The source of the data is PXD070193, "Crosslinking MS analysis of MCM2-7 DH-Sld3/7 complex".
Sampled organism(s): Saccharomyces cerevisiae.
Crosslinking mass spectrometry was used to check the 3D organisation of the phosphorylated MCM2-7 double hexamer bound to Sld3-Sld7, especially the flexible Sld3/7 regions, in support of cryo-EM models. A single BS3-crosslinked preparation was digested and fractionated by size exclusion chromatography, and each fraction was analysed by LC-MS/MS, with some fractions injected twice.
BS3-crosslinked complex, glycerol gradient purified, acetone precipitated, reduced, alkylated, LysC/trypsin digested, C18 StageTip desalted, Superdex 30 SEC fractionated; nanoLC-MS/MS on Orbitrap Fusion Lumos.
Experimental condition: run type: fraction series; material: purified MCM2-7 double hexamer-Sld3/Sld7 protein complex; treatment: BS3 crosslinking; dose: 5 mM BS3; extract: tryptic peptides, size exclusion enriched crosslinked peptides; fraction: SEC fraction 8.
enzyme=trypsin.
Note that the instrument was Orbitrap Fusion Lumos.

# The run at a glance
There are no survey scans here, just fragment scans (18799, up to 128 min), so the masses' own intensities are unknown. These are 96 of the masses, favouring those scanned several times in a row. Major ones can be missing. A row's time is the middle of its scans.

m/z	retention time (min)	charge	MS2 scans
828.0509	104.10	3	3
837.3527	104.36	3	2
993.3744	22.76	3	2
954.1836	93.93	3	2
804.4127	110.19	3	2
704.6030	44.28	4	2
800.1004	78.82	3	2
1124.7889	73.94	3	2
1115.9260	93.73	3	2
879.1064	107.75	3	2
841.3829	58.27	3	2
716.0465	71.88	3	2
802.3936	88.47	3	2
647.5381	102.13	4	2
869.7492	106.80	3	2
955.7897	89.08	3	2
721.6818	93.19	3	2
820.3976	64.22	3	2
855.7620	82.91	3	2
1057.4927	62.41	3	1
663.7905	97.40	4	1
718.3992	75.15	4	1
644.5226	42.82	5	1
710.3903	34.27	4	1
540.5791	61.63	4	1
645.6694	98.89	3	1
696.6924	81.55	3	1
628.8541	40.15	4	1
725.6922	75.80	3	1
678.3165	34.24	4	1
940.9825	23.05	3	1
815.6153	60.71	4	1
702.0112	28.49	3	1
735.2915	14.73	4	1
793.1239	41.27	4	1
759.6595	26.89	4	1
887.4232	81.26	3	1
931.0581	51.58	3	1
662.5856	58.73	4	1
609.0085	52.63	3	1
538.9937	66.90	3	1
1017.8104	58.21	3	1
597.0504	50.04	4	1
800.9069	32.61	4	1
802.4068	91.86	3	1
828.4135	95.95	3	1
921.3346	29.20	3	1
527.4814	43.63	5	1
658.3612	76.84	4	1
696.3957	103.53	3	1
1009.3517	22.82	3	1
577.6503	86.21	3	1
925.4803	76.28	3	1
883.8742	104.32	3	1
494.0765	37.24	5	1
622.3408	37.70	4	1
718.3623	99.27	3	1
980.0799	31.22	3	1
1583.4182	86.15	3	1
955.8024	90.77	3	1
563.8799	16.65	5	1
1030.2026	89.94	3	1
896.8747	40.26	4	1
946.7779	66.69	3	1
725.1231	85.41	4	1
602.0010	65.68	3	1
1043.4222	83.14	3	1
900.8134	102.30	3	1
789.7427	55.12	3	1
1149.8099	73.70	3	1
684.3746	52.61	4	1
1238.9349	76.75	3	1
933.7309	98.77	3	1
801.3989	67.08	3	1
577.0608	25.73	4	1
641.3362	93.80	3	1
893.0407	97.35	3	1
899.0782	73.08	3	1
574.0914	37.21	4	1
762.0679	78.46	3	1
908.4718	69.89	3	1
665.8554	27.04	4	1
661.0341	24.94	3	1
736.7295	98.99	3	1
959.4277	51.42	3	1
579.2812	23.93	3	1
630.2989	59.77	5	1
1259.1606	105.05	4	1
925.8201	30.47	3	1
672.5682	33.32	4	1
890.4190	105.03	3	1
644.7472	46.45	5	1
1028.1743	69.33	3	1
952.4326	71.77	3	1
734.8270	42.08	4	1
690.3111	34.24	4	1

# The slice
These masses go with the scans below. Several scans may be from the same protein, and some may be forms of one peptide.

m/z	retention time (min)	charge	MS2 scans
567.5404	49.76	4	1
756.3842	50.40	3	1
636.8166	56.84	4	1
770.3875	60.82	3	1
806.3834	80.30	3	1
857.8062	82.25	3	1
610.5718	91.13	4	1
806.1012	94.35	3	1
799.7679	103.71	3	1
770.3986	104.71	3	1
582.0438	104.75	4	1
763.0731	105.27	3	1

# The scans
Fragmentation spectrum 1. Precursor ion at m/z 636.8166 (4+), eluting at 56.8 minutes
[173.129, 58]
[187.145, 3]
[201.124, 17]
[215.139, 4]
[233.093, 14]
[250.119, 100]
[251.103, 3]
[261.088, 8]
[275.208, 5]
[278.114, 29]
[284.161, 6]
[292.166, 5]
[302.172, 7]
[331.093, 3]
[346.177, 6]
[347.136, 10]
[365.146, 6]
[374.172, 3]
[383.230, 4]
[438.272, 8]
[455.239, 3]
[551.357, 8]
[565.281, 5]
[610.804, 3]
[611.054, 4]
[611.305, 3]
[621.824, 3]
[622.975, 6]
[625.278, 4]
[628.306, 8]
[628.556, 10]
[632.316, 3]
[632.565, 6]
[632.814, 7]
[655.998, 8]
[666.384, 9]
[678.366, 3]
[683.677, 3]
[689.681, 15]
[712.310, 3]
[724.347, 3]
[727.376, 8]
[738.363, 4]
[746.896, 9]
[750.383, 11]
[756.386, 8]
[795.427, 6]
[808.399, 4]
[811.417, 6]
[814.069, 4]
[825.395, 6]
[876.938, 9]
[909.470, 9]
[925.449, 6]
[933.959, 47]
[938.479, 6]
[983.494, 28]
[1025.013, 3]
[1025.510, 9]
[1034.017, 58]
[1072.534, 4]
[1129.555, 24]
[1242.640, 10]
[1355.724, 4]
Ranked matches:
- NYSLTVNMEHLIGYNEDIYKK (confident)
Protein: Minichromosome maintenance protein 5 (MCM5, P29496)
Fragment ions: 173.129 int SL-CO, 187.145 int LT-CO, 201.124 int SL, 215.139 int LT, 233.093 int YS-H2O, 250.119 a2+, 251.103 int YS, 261.088 b2-NH3+, 275.208 y2+, 278.114 b2+, 284.161 int SLT-H2O, 292.166 int YK, 302.172 int SLT, 347.136 b3-H2O+, 365.146 b3+, 438.272 y3+, 455.239 y7++, 551.357 y4+, 565.281 y9++, 621.824 y10++, 622.975 y15+++, 632.316 precursor-H2O++++, 632.565 precursor-NH3++++, 632.814 precursor-NH3++++ M+1, 655.998 y16+++, 666.384 y5+, 678.366 y11++, 689.681 y17+++, 727.376 y18+++, 746.896 y12++, 756.386 y19+++, 795.427 y6+, 811.417 y13++, 876.938 y14++, 909.470 y7+, 925.449 y15-NH3++, 933.959 y15++, 983.494 y16++, 1025.013 y17-H2O++, 1025.510 y17-NH3++, 1034.017 y17++, 1072.534 y8+, 1129.555 y9+, 1242.640 y10+, 1355.724 y11+

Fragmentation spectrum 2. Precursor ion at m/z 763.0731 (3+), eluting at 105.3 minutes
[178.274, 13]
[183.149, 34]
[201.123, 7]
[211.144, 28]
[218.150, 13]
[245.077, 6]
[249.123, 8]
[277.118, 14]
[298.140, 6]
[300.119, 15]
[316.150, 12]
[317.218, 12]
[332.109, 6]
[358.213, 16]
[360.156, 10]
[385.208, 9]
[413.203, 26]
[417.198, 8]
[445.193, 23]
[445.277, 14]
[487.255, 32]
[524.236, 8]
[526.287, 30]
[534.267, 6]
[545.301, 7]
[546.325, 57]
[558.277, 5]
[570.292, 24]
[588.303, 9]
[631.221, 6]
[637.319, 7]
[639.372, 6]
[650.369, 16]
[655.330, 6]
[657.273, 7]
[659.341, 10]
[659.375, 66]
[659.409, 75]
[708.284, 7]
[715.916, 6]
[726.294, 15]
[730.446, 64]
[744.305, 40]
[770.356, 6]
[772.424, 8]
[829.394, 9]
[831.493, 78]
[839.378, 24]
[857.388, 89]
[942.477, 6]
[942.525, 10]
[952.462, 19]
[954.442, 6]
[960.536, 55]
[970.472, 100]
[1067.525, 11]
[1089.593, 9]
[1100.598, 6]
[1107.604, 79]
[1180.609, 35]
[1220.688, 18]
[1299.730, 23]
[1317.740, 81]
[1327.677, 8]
Ranked matches:
- LSDEPSDIIPLFETAITQVAK (confident)
Protein: Minichromosome maintenance protein 5 (MCM5, P29496)
Fragment ions: 183.149 int IP-CO, 201.123 b2+, 211.144 int IP, 218.150 y2+, 245.077 int DE, 249.123 int FE-CO, 277.118 int FE, 298.140 b3-H2O+, 300.119 int PSD, 316.150 b3+, 317.218 y3+, 332.109 int SDE, 358.213 int PLF, 413.203 int PSDI, 417.198 a4+, 445.193 b4+, 445.277 y4+, 487.255 int PLFE, 524.236 b5-H2O+, 526.287 int PSDII, 545.301 y10-H2O++, 546.325 y5+, 588.303 int PLFET, 650.369 y12-H2O++, 659.341 int PLFETA, 659.375 y12++, 659.409 y6+, 715.916 y13++, 726.294 b7-H2O+, 730.446 y7+, 744.305 b7+, 829.394 a8+, 831.493 y8+, 839.378 b8-H2O+, 857.388 b8+, 942.477 a9+, 942.525 y9-H2O+, 952.462 b9-H2O+, 960.536 y9+, 970.472 b9+, 1067.525 b10+, 1089.593 y10-H2O+, 1107.604 y10+, 1180.609 b11+, 1220.688 y11+, 1299.730 y12-H2O+, 1317.740 y12+, 1327.677 b12+

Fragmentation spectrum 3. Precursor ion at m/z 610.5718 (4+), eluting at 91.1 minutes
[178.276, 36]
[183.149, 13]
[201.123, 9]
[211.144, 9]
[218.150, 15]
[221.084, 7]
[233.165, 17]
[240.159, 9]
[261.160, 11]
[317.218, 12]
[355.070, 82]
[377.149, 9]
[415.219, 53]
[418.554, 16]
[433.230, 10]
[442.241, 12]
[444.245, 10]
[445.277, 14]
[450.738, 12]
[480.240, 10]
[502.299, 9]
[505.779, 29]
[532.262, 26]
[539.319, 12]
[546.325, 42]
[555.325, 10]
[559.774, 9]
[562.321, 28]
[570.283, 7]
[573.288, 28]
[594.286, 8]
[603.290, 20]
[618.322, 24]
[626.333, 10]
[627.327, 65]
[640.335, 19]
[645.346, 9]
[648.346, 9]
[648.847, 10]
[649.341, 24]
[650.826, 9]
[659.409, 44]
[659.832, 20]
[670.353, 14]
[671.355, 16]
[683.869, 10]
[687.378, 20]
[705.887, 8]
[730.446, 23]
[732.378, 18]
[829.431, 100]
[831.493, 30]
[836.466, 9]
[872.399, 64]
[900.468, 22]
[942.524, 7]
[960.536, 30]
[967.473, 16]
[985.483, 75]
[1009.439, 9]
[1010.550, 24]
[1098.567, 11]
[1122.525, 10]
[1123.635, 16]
Against scan 2, the neutral mass is about 152.06 Da heavier. The peaks in common include scan 2's y2+, y3+, y4+, y5+, y6+, y7+ and y8+.
Ranked matches:
- KLSDEPSDIIPLFETAITQVAK with an aluminium ion in place of three protons (+23.958 Da) (unlocalised) (probable)
Protein: Minichromosome maintenance protein 5 (MCM5, P29496)
Fragment ions: 201.123 y2-NH3+, 218.150 y2+, 317.218 y3+, 444.245 b4+, 445.277 y4+, 546.325 y5+, 573.288 b5+, 659.409 y6+, 671.355 y12++, 730.446 y7+, 831.493 y8+, 872.399 b8+, 967.473 b9-H2O+, 985.483 b9+, 1098.567 b10+

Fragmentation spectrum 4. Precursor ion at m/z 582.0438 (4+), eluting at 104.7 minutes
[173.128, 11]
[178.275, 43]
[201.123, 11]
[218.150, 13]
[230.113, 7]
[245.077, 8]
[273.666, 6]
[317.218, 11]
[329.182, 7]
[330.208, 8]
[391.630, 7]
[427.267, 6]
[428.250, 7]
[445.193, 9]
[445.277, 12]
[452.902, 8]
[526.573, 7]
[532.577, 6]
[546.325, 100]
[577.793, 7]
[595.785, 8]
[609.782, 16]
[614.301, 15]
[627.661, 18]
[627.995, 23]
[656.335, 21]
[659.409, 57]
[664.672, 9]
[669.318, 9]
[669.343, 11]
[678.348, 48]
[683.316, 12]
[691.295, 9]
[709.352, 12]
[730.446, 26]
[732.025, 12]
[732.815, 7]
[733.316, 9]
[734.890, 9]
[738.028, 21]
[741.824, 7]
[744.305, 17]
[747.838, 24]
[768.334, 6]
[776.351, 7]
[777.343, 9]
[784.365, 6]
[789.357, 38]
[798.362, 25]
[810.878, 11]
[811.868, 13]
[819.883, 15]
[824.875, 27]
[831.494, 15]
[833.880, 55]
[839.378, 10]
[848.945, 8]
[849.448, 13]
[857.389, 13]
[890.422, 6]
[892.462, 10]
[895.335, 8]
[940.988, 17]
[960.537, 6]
Ranked matches: no peptide assigned

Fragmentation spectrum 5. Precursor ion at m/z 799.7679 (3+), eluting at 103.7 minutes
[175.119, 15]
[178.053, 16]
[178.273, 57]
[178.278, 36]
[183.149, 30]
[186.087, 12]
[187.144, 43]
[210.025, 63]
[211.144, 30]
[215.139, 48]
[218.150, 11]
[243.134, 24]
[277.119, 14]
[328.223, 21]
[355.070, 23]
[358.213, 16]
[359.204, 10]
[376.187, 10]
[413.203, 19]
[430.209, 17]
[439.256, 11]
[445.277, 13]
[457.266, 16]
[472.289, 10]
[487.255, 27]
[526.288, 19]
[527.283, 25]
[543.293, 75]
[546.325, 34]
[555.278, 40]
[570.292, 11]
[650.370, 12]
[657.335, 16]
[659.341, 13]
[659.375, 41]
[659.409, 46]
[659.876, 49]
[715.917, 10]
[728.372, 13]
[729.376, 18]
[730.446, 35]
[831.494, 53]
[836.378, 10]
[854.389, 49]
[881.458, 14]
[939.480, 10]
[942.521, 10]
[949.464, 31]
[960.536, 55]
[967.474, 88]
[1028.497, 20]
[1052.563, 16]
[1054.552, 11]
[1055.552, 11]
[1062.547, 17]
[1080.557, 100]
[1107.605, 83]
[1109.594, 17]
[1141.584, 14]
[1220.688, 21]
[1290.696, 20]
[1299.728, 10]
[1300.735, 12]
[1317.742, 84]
Ranked matches:
- KLSD[Dehydrated]EPSDIIPLFETAITQVAK (unlikely)
- KLS[Dehydrated]DEPSDIIPLFETAITQVAK (unlikely)
- KLSDE[Dehydrated]PSDIIPLFETAITQVAK (unlikely)
The peaks do not settle the modification site.
Protein: Minichromosome maintenance protein 5 (MCM5, P29496)
Fragment ions for the leading candidate: 183.149 int IP-CO, 187.144 int IT-CO, 211.144 int IP, 215.139 int IT, 218.150 y2+, 277.119 int FE, 358.213 int PLF, 413.203 int PSDI, 439.256 int DIIP, 445.277 y4+, 487.255 int PLFE, 526.288 int PSDII, 527.283 a5+, 546.325 y5+, 555.278 b5+, 650.370 y12-H2O++, 659.341 int PLFETA, 659.375 y12++, 659.409 y6+, 659.876 y12++ M+1, 715.917 y13++, 730.446 y7+, 831.494 y8+, 836.378 b8-H2O+, 854.389 b8+, 939.480 a9+, 942.521 y9-H2O+, 949.464 b9-H2O+, 960.536 y9+, 967.474 b9+, 1052.563 a10+, 1062.547 b10-H2O+, 1080.557 b10+, 1107.605 y10+, 1220.688 y11+, 1290.696 b12+, 1299.728 y12-H2O+, 1300.735 y12-H2O+ M+1, 1317.742 y12+

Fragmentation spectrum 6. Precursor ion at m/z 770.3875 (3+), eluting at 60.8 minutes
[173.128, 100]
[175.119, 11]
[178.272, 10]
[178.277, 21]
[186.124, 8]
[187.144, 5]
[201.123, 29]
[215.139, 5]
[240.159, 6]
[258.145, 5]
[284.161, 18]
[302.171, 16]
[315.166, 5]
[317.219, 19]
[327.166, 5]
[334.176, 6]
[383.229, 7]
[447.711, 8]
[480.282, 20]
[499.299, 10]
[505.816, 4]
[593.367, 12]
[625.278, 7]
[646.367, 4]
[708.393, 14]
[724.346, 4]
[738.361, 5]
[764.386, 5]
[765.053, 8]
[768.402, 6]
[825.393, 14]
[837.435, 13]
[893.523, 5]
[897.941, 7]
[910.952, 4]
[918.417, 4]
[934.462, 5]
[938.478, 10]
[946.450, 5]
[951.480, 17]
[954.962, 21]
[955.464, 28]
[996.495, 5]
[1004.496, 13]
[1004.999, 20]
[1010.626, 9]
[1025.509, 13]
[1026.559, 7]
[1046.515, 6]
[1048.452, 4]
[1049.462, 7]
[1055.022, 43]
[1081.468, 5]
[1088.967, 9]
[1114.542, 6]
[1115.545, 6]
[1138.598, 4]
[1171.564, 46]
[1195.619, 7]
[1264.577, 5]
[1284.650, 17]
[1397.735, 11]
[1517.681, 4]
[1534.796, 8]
Ranked matches:
- SLTVNMEHLIGYNEDIYK[Acetyl]K (probable)
Protein: Minichromosome maintenance protein 5 (MCM5, P29496)
Fragment ions: 173.128 a2+, 187.144 int LT-CO, 201.123 b2+, 215.139 int LT, 284.161 b3-H2O+, 302.171 b3+, 315.166 int TVN, 317.219 y2+, 334.176 int YK[Acetyl], 383.229 b4-H2O+, 447.711 b8-H2O++, 480.282 y3+, 593.367 y4+, 708.393 y5+, 764.386 precursor-H2O+++, 837.435 y6+, 897.941 y14++, 946.450 y15-NH3++, 951.480 y7+, 954.962 y15++, 955.464 y15++ M+1, 1004.496 y16++, 1004.999 y16++ M+1, 1025.509 b9+, 1046.515 y17-NH3++, 1055.022 y17++, 1114.542 y8+, 1115.545 y8+ M+1, 1138.598 b10+, 1171.564 y9+, 1195.619 b11+, 1284.650 y10+, 1397.735 y11+, 1534.796 y12+

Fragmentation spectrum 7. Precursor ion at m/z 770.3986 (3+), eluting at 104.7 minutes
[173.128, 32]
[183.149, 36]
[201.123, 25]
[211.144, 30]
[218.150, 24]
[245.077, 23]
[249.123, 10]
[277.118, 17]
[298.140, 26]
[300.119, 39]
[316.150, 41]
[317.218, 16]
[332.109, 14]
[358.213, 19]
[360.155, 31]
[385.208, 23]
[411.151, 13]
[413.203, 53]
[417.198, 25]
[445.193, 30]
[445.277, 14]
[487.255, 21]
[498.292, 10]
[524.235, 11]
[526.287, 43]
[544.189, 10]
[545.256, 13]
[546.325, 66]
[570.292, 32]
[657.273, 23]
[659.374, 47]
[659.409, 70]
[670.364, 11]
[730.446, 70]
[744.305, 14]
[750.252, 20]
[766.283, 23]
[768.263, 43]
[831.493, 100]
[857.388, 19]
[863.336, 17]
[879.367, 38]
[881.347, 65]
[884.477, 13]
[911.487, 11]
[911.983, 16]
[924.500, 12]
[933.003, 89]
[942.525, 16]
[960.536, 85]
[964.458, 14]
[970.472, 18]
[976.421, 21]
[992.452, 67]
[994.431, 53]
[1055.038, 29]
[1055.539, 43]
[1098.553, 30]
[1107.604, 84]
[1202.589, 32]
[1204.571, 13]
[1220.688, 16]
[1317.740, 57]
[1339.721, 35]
Compared with scan 2, this peptide measures about 21.98 Da heavier. Shared peaks include scan 2's y6+, y7+, y8+, y9+, y10+, y11+, y12+ and y12++. Shifted by that mass: scan 2's b7+ to 766.283, b8+ to 879.367, b9+ to 992.452, b11+ to 1202.589.
Ranked matches:
- LSDEPSDIIPLFETAITQVAK + a sodium ion in place of a proton (+21.982 Da) (site open) (probable)
Protein: Minichromosome maintenance protein 5 (MCM5, P29496)
Fragment ions: 173.128 a2+, 183.149 int IP-CO, 201.123 b2+, 211.144 int IP, 218.150 y2+, 245.077 int DE, 249.123 int FE-CO, 277.118 int FE, 298.140 b3-H2O+, 316.150 b3+, 317.218 y3+, 332.109 int SDE, 358.213 int PLF, 417.198 a4+, 445.193 b4+, 445.277 y4+, 487.255 int PLFE, 524.235 b5-H2O+, 546.325 y5+, 659.374 y12++, 659.409 y6+, 730.446 y7+, 766.283 b7+, 831.493 y8+, 879.367 b8+, 884.477 y16++, 924.500 y17-NH3++, 933.003 y17++, 942.525 y9-H2O+, 960.536 y9+, 964.458 a9+, 992.452 b9+, 1055.038 y19++, 1055.539 y19++ M+1, 1098.553 y20++, 1107.604 y10+, 1202.589 b11+, 1220.688 y11+, 1317.740 y12+

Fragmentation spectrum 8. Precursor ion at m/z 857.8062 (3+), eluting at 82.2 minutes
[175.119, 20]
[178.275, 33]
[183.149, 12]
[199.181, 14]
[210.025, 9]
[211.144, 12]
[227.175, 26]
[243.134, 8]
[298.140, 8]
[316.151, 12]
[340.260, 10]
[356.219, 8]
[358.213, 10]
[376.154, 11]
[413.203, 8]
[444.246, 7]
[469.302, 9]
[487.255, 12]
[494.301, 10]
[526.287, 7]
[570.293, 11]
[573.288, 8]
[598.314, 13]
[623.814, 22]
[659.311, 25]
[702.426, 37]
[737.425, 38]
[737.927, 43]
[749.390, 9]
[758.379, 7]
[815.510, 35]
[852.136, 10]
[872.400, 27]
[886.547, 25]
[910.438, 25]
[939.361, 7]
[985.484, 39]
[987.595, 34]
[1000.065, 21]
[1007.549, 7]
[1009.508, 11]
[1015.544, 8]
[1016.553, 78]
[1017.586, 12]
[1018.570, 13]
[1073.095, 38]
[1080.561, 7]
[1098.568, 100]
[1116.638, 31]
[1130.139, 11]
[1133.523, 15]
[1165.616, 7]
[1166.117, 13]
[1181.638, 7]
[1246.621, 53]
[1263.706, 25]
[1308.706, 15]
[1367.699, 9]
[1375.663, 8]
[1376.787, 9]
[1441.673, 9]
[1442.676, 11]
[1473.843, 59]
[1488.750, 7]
Compared with scan 3, the neutral mass is about 132.14 Da heavier. Shared peaks include scan 3's b4+, b5+, b8+, b9+ and b10+. Moved by the same mass, divided by the ion's charge: that scan's y12++ to 737.425 (y13++ here).
Ranked matches:
- KLSDEPSDIIPLFETAITQVAKR (confident)
Protein: Minichromosome maintenance protein 5 (MCM5, P29496)
Fragment ions: 175.119 y1+, 183.149 int IP-CO, 199.181 int II-CO, 211.144 int IP, 227.175 int II, 298.140 int LSD-H2O, 316.151 int LSD, 358.213 int PLF, 413.203 int PSDI, 444.246 b4+, 487.255 int PLFE, 494.301 y9++, 526.287 int PSDII, 573.288 b5+, 598.314 b11++, 702.426 y6+, 737.425 y13++, 737.927 y13++ M+1, 815.510 y7+, 852.136 precursor-NH3+++, 872.400 b8+, 886.547 y8+, 985.484 b9+, 987.595 y9+, 1000.065 y18++, 1080.561 b10-H2O+, 1098.568 b10+, 1116.638 y10+, 1165.616 y21++, 1166.117 y21++ M+1, 1263.706 y11+, 1308.706 b12+, 1376.787 y12+, 1473.843 y13+

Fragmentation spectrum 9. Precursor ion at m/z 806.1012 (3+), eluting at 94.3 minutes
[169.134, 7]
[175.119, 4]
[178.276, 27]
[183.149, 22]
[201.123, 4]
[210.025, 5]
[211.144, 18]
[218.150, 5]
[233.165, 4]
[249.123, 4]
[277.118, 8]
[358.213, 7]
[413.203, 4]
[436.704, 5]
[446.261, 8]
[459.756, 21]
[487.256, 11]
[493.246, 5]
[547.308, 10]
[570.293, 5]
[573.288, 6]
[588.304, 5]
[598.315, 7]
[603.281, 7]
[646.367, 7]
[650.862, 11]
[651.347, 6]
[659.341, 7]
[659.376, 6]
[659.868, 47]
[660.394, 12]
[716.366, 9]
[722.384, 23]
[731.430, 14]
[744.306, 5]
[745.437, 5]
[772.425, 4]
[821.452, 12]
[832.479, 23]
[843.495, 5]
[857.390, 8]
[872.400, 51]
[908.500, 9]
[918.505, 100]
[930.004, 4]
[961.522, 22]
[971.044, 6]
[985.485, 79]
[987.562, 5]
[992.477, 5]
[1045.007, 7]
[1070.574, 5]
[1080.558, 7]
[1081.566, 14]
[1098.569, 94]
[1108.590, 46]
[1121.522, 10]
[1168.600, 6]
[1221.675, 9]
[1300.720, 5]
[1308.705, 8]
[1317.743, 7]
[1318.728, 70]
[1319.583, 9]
Relative to scan 3, this peptide measures about 22.98 Da lighter. Recurring here: that scan's b5+, b8+, b9+, b10+ and y2+. Shifted by that mass, divided by the ion's charge: scan 3's y12++ to 659.868.
Ranked matches:
- KLSDEPSDIIPLFETAITQ[Deamidated]VAK (probable)
Protein: Minichromosome maintenance protein 5 (MCM5, P29496)
Fragment ions: 183.149 int IP-CO, 201.123 y2-NH3+, 211.144 int IP, 218.150 y2+, 249.123 int FE-CO, 277.118 int FE, 358.213 int PLF, 413.203 int PSDI, 436.704 b8++, 446.261 y4+, 487.256 int PLFE, 493.246 b9++, 547.308 y5+, 573.288 b5+, 588.304 int PLFET, 598.315 b11++, 650.862 y12-H2O++, 659.341 int PLFETA, 659.868 y12++, 660.394 y6+, 731.430 y7+, 821.452 y15-H2O++, 832.479 y8+, 872.400 b8+, 961.522 y9+, 985.485 b9+, 1070.574 a10+, 1080.558 b10-H2O+, 1098.569 b10+, 1108.590 y10+, 1221.675 y11+, 1300.720 y12-H2O+, 1308.705 b12+, 1318.728 y12+

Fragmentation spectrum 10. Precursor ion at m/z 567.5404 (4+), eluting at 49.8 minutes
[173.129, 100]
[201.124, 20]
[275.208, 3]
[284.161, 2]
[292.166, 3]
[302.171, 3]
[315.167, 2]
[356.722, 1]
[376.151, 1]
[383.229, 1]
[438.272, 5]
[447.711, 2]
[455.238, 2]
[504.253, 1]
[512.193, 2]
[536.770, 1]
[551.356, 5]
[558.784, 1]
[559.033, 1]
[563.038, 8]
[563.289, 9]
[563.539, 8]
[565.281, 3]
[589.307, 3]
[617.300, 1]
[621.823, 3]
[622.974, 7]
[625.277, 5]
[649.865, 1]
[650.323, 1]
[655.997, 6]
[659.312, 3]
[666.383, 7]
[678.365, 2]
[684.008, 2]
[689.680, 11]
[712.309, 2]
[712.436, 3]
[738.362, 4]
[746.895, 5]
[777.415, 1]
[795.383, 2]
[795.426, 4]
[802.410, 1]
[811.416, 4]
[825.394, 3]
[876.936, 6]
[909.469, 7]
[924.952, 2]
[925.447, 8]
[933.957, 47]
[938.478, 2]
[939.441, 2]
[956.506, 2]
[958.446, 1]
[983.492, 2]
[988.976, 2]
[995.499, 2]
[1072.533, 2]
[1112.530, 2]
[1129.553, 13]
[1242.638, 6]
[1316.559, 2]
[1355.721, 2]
Compared with scan 6, the neutral mass is about 42.01 Da lighter. Shared peaks include that scan's b2+ and b3+. Shifted by that mass: scan 6's y2+ to 275.208, y3+ to 438.272, y4+ to 551.356, y5+ to 666.383, y6+ to 795.426.
Ranked matches:
- SLTVNMEHLIGYNEDIYKK (confident)
Protein: Minichromosome maintenance protein 5 (MCM5, P29496)
Fragment ions: 173.129 a2+, 201.124 b2+, 275.208 y2+, 284.161 b3-H2O+, 292.166 int YK, 302.171 b3+, 315.167 int TVN, 383.229 b4-H2O+, 438.272 y3+, 447.711 b8-H2O++, 455.238 y7++, 504.253 b9-H2O++, 512.193 int NMEH, 536.770 y8++, 551.356 y4+, 563.038 precursor-H2O++++, 563.289 precursor-NH3++++, 563.539 precursor-NH3++++ M+1, 565.281 y9++, 589.307 b11-H2O++, 621.823 y10++, 622.974 y15+++, 655.997 y16+++, 666.383 y5+, 678.365 y11++, 689.680 y17+++, 746.895 y12++, 777.415 y6-H2O+, 795.426 y6+, 802.410 y13-H2O++, 811.416 y13++, 876.936 y14++, 909.469 y7+, 924.952 y15-H2O++, 925.447 y15-NH3++, 933.957 y15++, 983.492 y16++, 1072.533 y8+, 1112.530 y9-NH3+, 1129.553 y9+, 1242.638 y10+, 1355.721 y11+

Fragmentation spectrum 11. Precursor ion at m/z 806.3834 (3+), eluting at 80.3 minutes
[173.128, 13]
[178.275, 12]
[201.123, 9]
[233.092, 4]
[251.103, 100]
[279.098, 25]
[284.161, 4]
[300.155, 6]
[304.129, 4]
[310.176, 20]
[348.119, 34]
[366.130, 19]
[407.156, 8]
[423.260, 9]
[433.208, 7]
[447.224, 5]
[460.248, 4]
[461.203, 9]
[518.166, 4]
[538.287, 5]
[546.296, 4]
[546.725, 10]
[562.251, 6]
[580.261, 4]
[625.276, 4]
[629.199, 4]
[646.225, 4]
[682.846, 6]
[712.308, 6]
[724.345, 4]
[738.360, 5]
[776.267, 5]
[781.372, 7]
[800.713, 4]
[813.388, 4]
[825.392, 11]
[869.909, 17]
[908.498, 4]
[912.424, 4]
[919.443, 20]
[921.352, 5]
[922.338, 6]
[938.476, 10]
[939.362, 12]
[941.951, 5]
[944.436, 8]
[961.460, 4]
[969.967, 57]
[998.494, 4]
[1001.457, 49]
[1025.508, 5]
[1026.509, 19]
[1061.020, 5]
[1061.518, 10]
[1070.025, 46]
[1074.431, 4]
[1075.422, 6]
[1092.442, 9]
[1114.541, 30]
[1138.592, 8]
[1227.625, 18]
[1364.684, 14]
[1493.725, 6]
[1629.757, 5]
Ranked matches:
- N[Deamidated]YSLTVNMEHLIGYNEDIYK (probable)
Protein: Minichromosome maintenance protein 5 (MCM5, P29496)
Fragment ions: 173.128 int SL-CO, 201.123 int SL, 251.103 a2+, 279.098 b2+, 310.176 y2+, 348.119 b3-H2O+, 366.130 b3+, 407.156 int YNE, 423.260 y3+, 461.203 b4-H2O+, 538.287 y4+, 562.251 b5-H2O+, 580.261 b5+, 682.846 y11++, 738.360 y12-H2O++, 781.372 y6+, 800.713 precursor-NH3+++, 869.909 y14++, 919.443 y15++, 944.436 y7+, 961.460 y16-NH3++, 969.967 y16++, 1001.457 y8+, 1026.509 y17++, 1061.020 y18-H2O++, 1061.518 y18-NH3++, 1070.025 y18++, 1114.541 y9+, 1227.625 y10+, 1364.684 y11+, 1493.725 y12+

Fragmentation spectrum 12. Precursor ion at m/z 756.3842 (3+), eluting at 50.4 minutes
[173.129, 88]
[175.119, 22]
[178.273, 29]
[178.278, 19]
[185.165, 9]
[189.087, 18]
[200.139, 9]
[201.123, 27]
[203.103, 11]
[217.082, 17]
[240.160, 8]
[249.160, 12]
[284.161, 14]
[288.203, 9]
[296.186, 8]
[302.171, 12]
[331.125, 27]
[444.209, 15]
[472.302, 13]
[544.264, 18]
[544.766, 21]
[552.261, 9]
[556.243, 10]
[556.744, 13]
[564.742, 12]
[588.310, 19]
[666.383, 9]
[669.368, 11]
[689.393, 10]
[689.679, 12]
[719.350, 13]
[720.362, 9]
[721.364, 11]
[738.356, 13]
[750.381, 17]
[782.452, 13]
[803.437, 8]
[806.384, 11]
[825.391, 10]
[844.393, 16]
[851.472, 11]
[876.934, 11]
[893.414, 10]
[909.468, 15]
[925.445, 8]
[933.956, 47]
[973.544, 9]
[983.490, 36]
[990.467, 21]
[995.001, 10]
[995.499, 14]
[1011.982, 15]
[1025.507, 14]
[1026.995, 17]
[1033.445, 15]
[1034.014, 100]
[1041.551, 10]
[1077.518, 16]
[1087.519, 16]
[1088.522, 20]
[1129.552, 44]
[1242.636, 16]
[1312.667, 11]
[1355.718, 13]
Same neutral mass as scan 10, at another charge. The peaks in common include that scan's y7+, y9+, y10+, y11+, y14++, y15++, y16++ and y17+++.
Ranked matches:
- SLTVNMEHLIGYNEDIYKK (confident)
Protein: Minichromosome maintenance protein 5 (MCM5, P29496)
Fragment ions: 173.129 a2+, 201.123 b2+, 284.161 b3-H2O+, 302.171 b3+, 666.383 y5+, 689.679 y17+++, 750.381 precursor-H2O+++, 876.934 y14++, 909.468 y7+, 925.445 y15-NH3++, 933.956 y15++, 983.490 y16++, 1025.507 b9+, 1034.014 y17++, 1129.552 y9+, 1242.636 y10+, 1355.718 y11+

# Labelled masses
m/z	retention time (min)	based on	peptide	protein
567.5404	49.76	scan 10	SLTVNMEHLIGYNEDIYKK	MCM5
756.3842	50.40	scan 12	SLTVNMEHLIGYNEDIYKK	MCM5
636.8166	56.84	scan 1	NYSLTVNMEHLIGYNEDIYKK	MCM5
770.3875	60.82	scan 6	SLTVNMEHLIGYNEDIYK[Acetyl]K	MCM5
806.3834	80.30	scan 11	N[Deamidated]YSLTVNMEHLIGYNEDIYK	MCM5
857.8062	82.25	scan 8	KLSDEPSDIIPLFETAITQVAKR	MCM5
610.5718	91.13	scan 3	KLSDEPSDIIPLFETAITQVAK + an aluminium ion in place of three protons (+23.958 Da) (site open)	MCM5
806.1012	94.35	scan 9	KLSDEPSDIIPLFETAITQ[Deamidated]VAK	MCM5
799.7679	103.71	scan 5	KLSD[Dehydrated]EPSDIIPLFETAITQVAK (site uncertain)	MCM5
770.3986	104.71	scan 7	LSDEPSDIIPLFETAITQVAK + a sodium ion in place of a proton (+21.982 Da) (site open)	MCM5
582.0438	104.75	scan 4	unknown	-
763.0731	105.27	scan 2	LSDEPSDIIPLFETAITQVAK	MCM5

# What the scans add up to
- Scans 1, 2, 3, 5, 6, 7, 8, 9, 10, 11 and 12: 6 peptides of Minichromosome maintenance protein 5 (MCM5, P29496). These scans cover residues 58-100 of its 775 residues.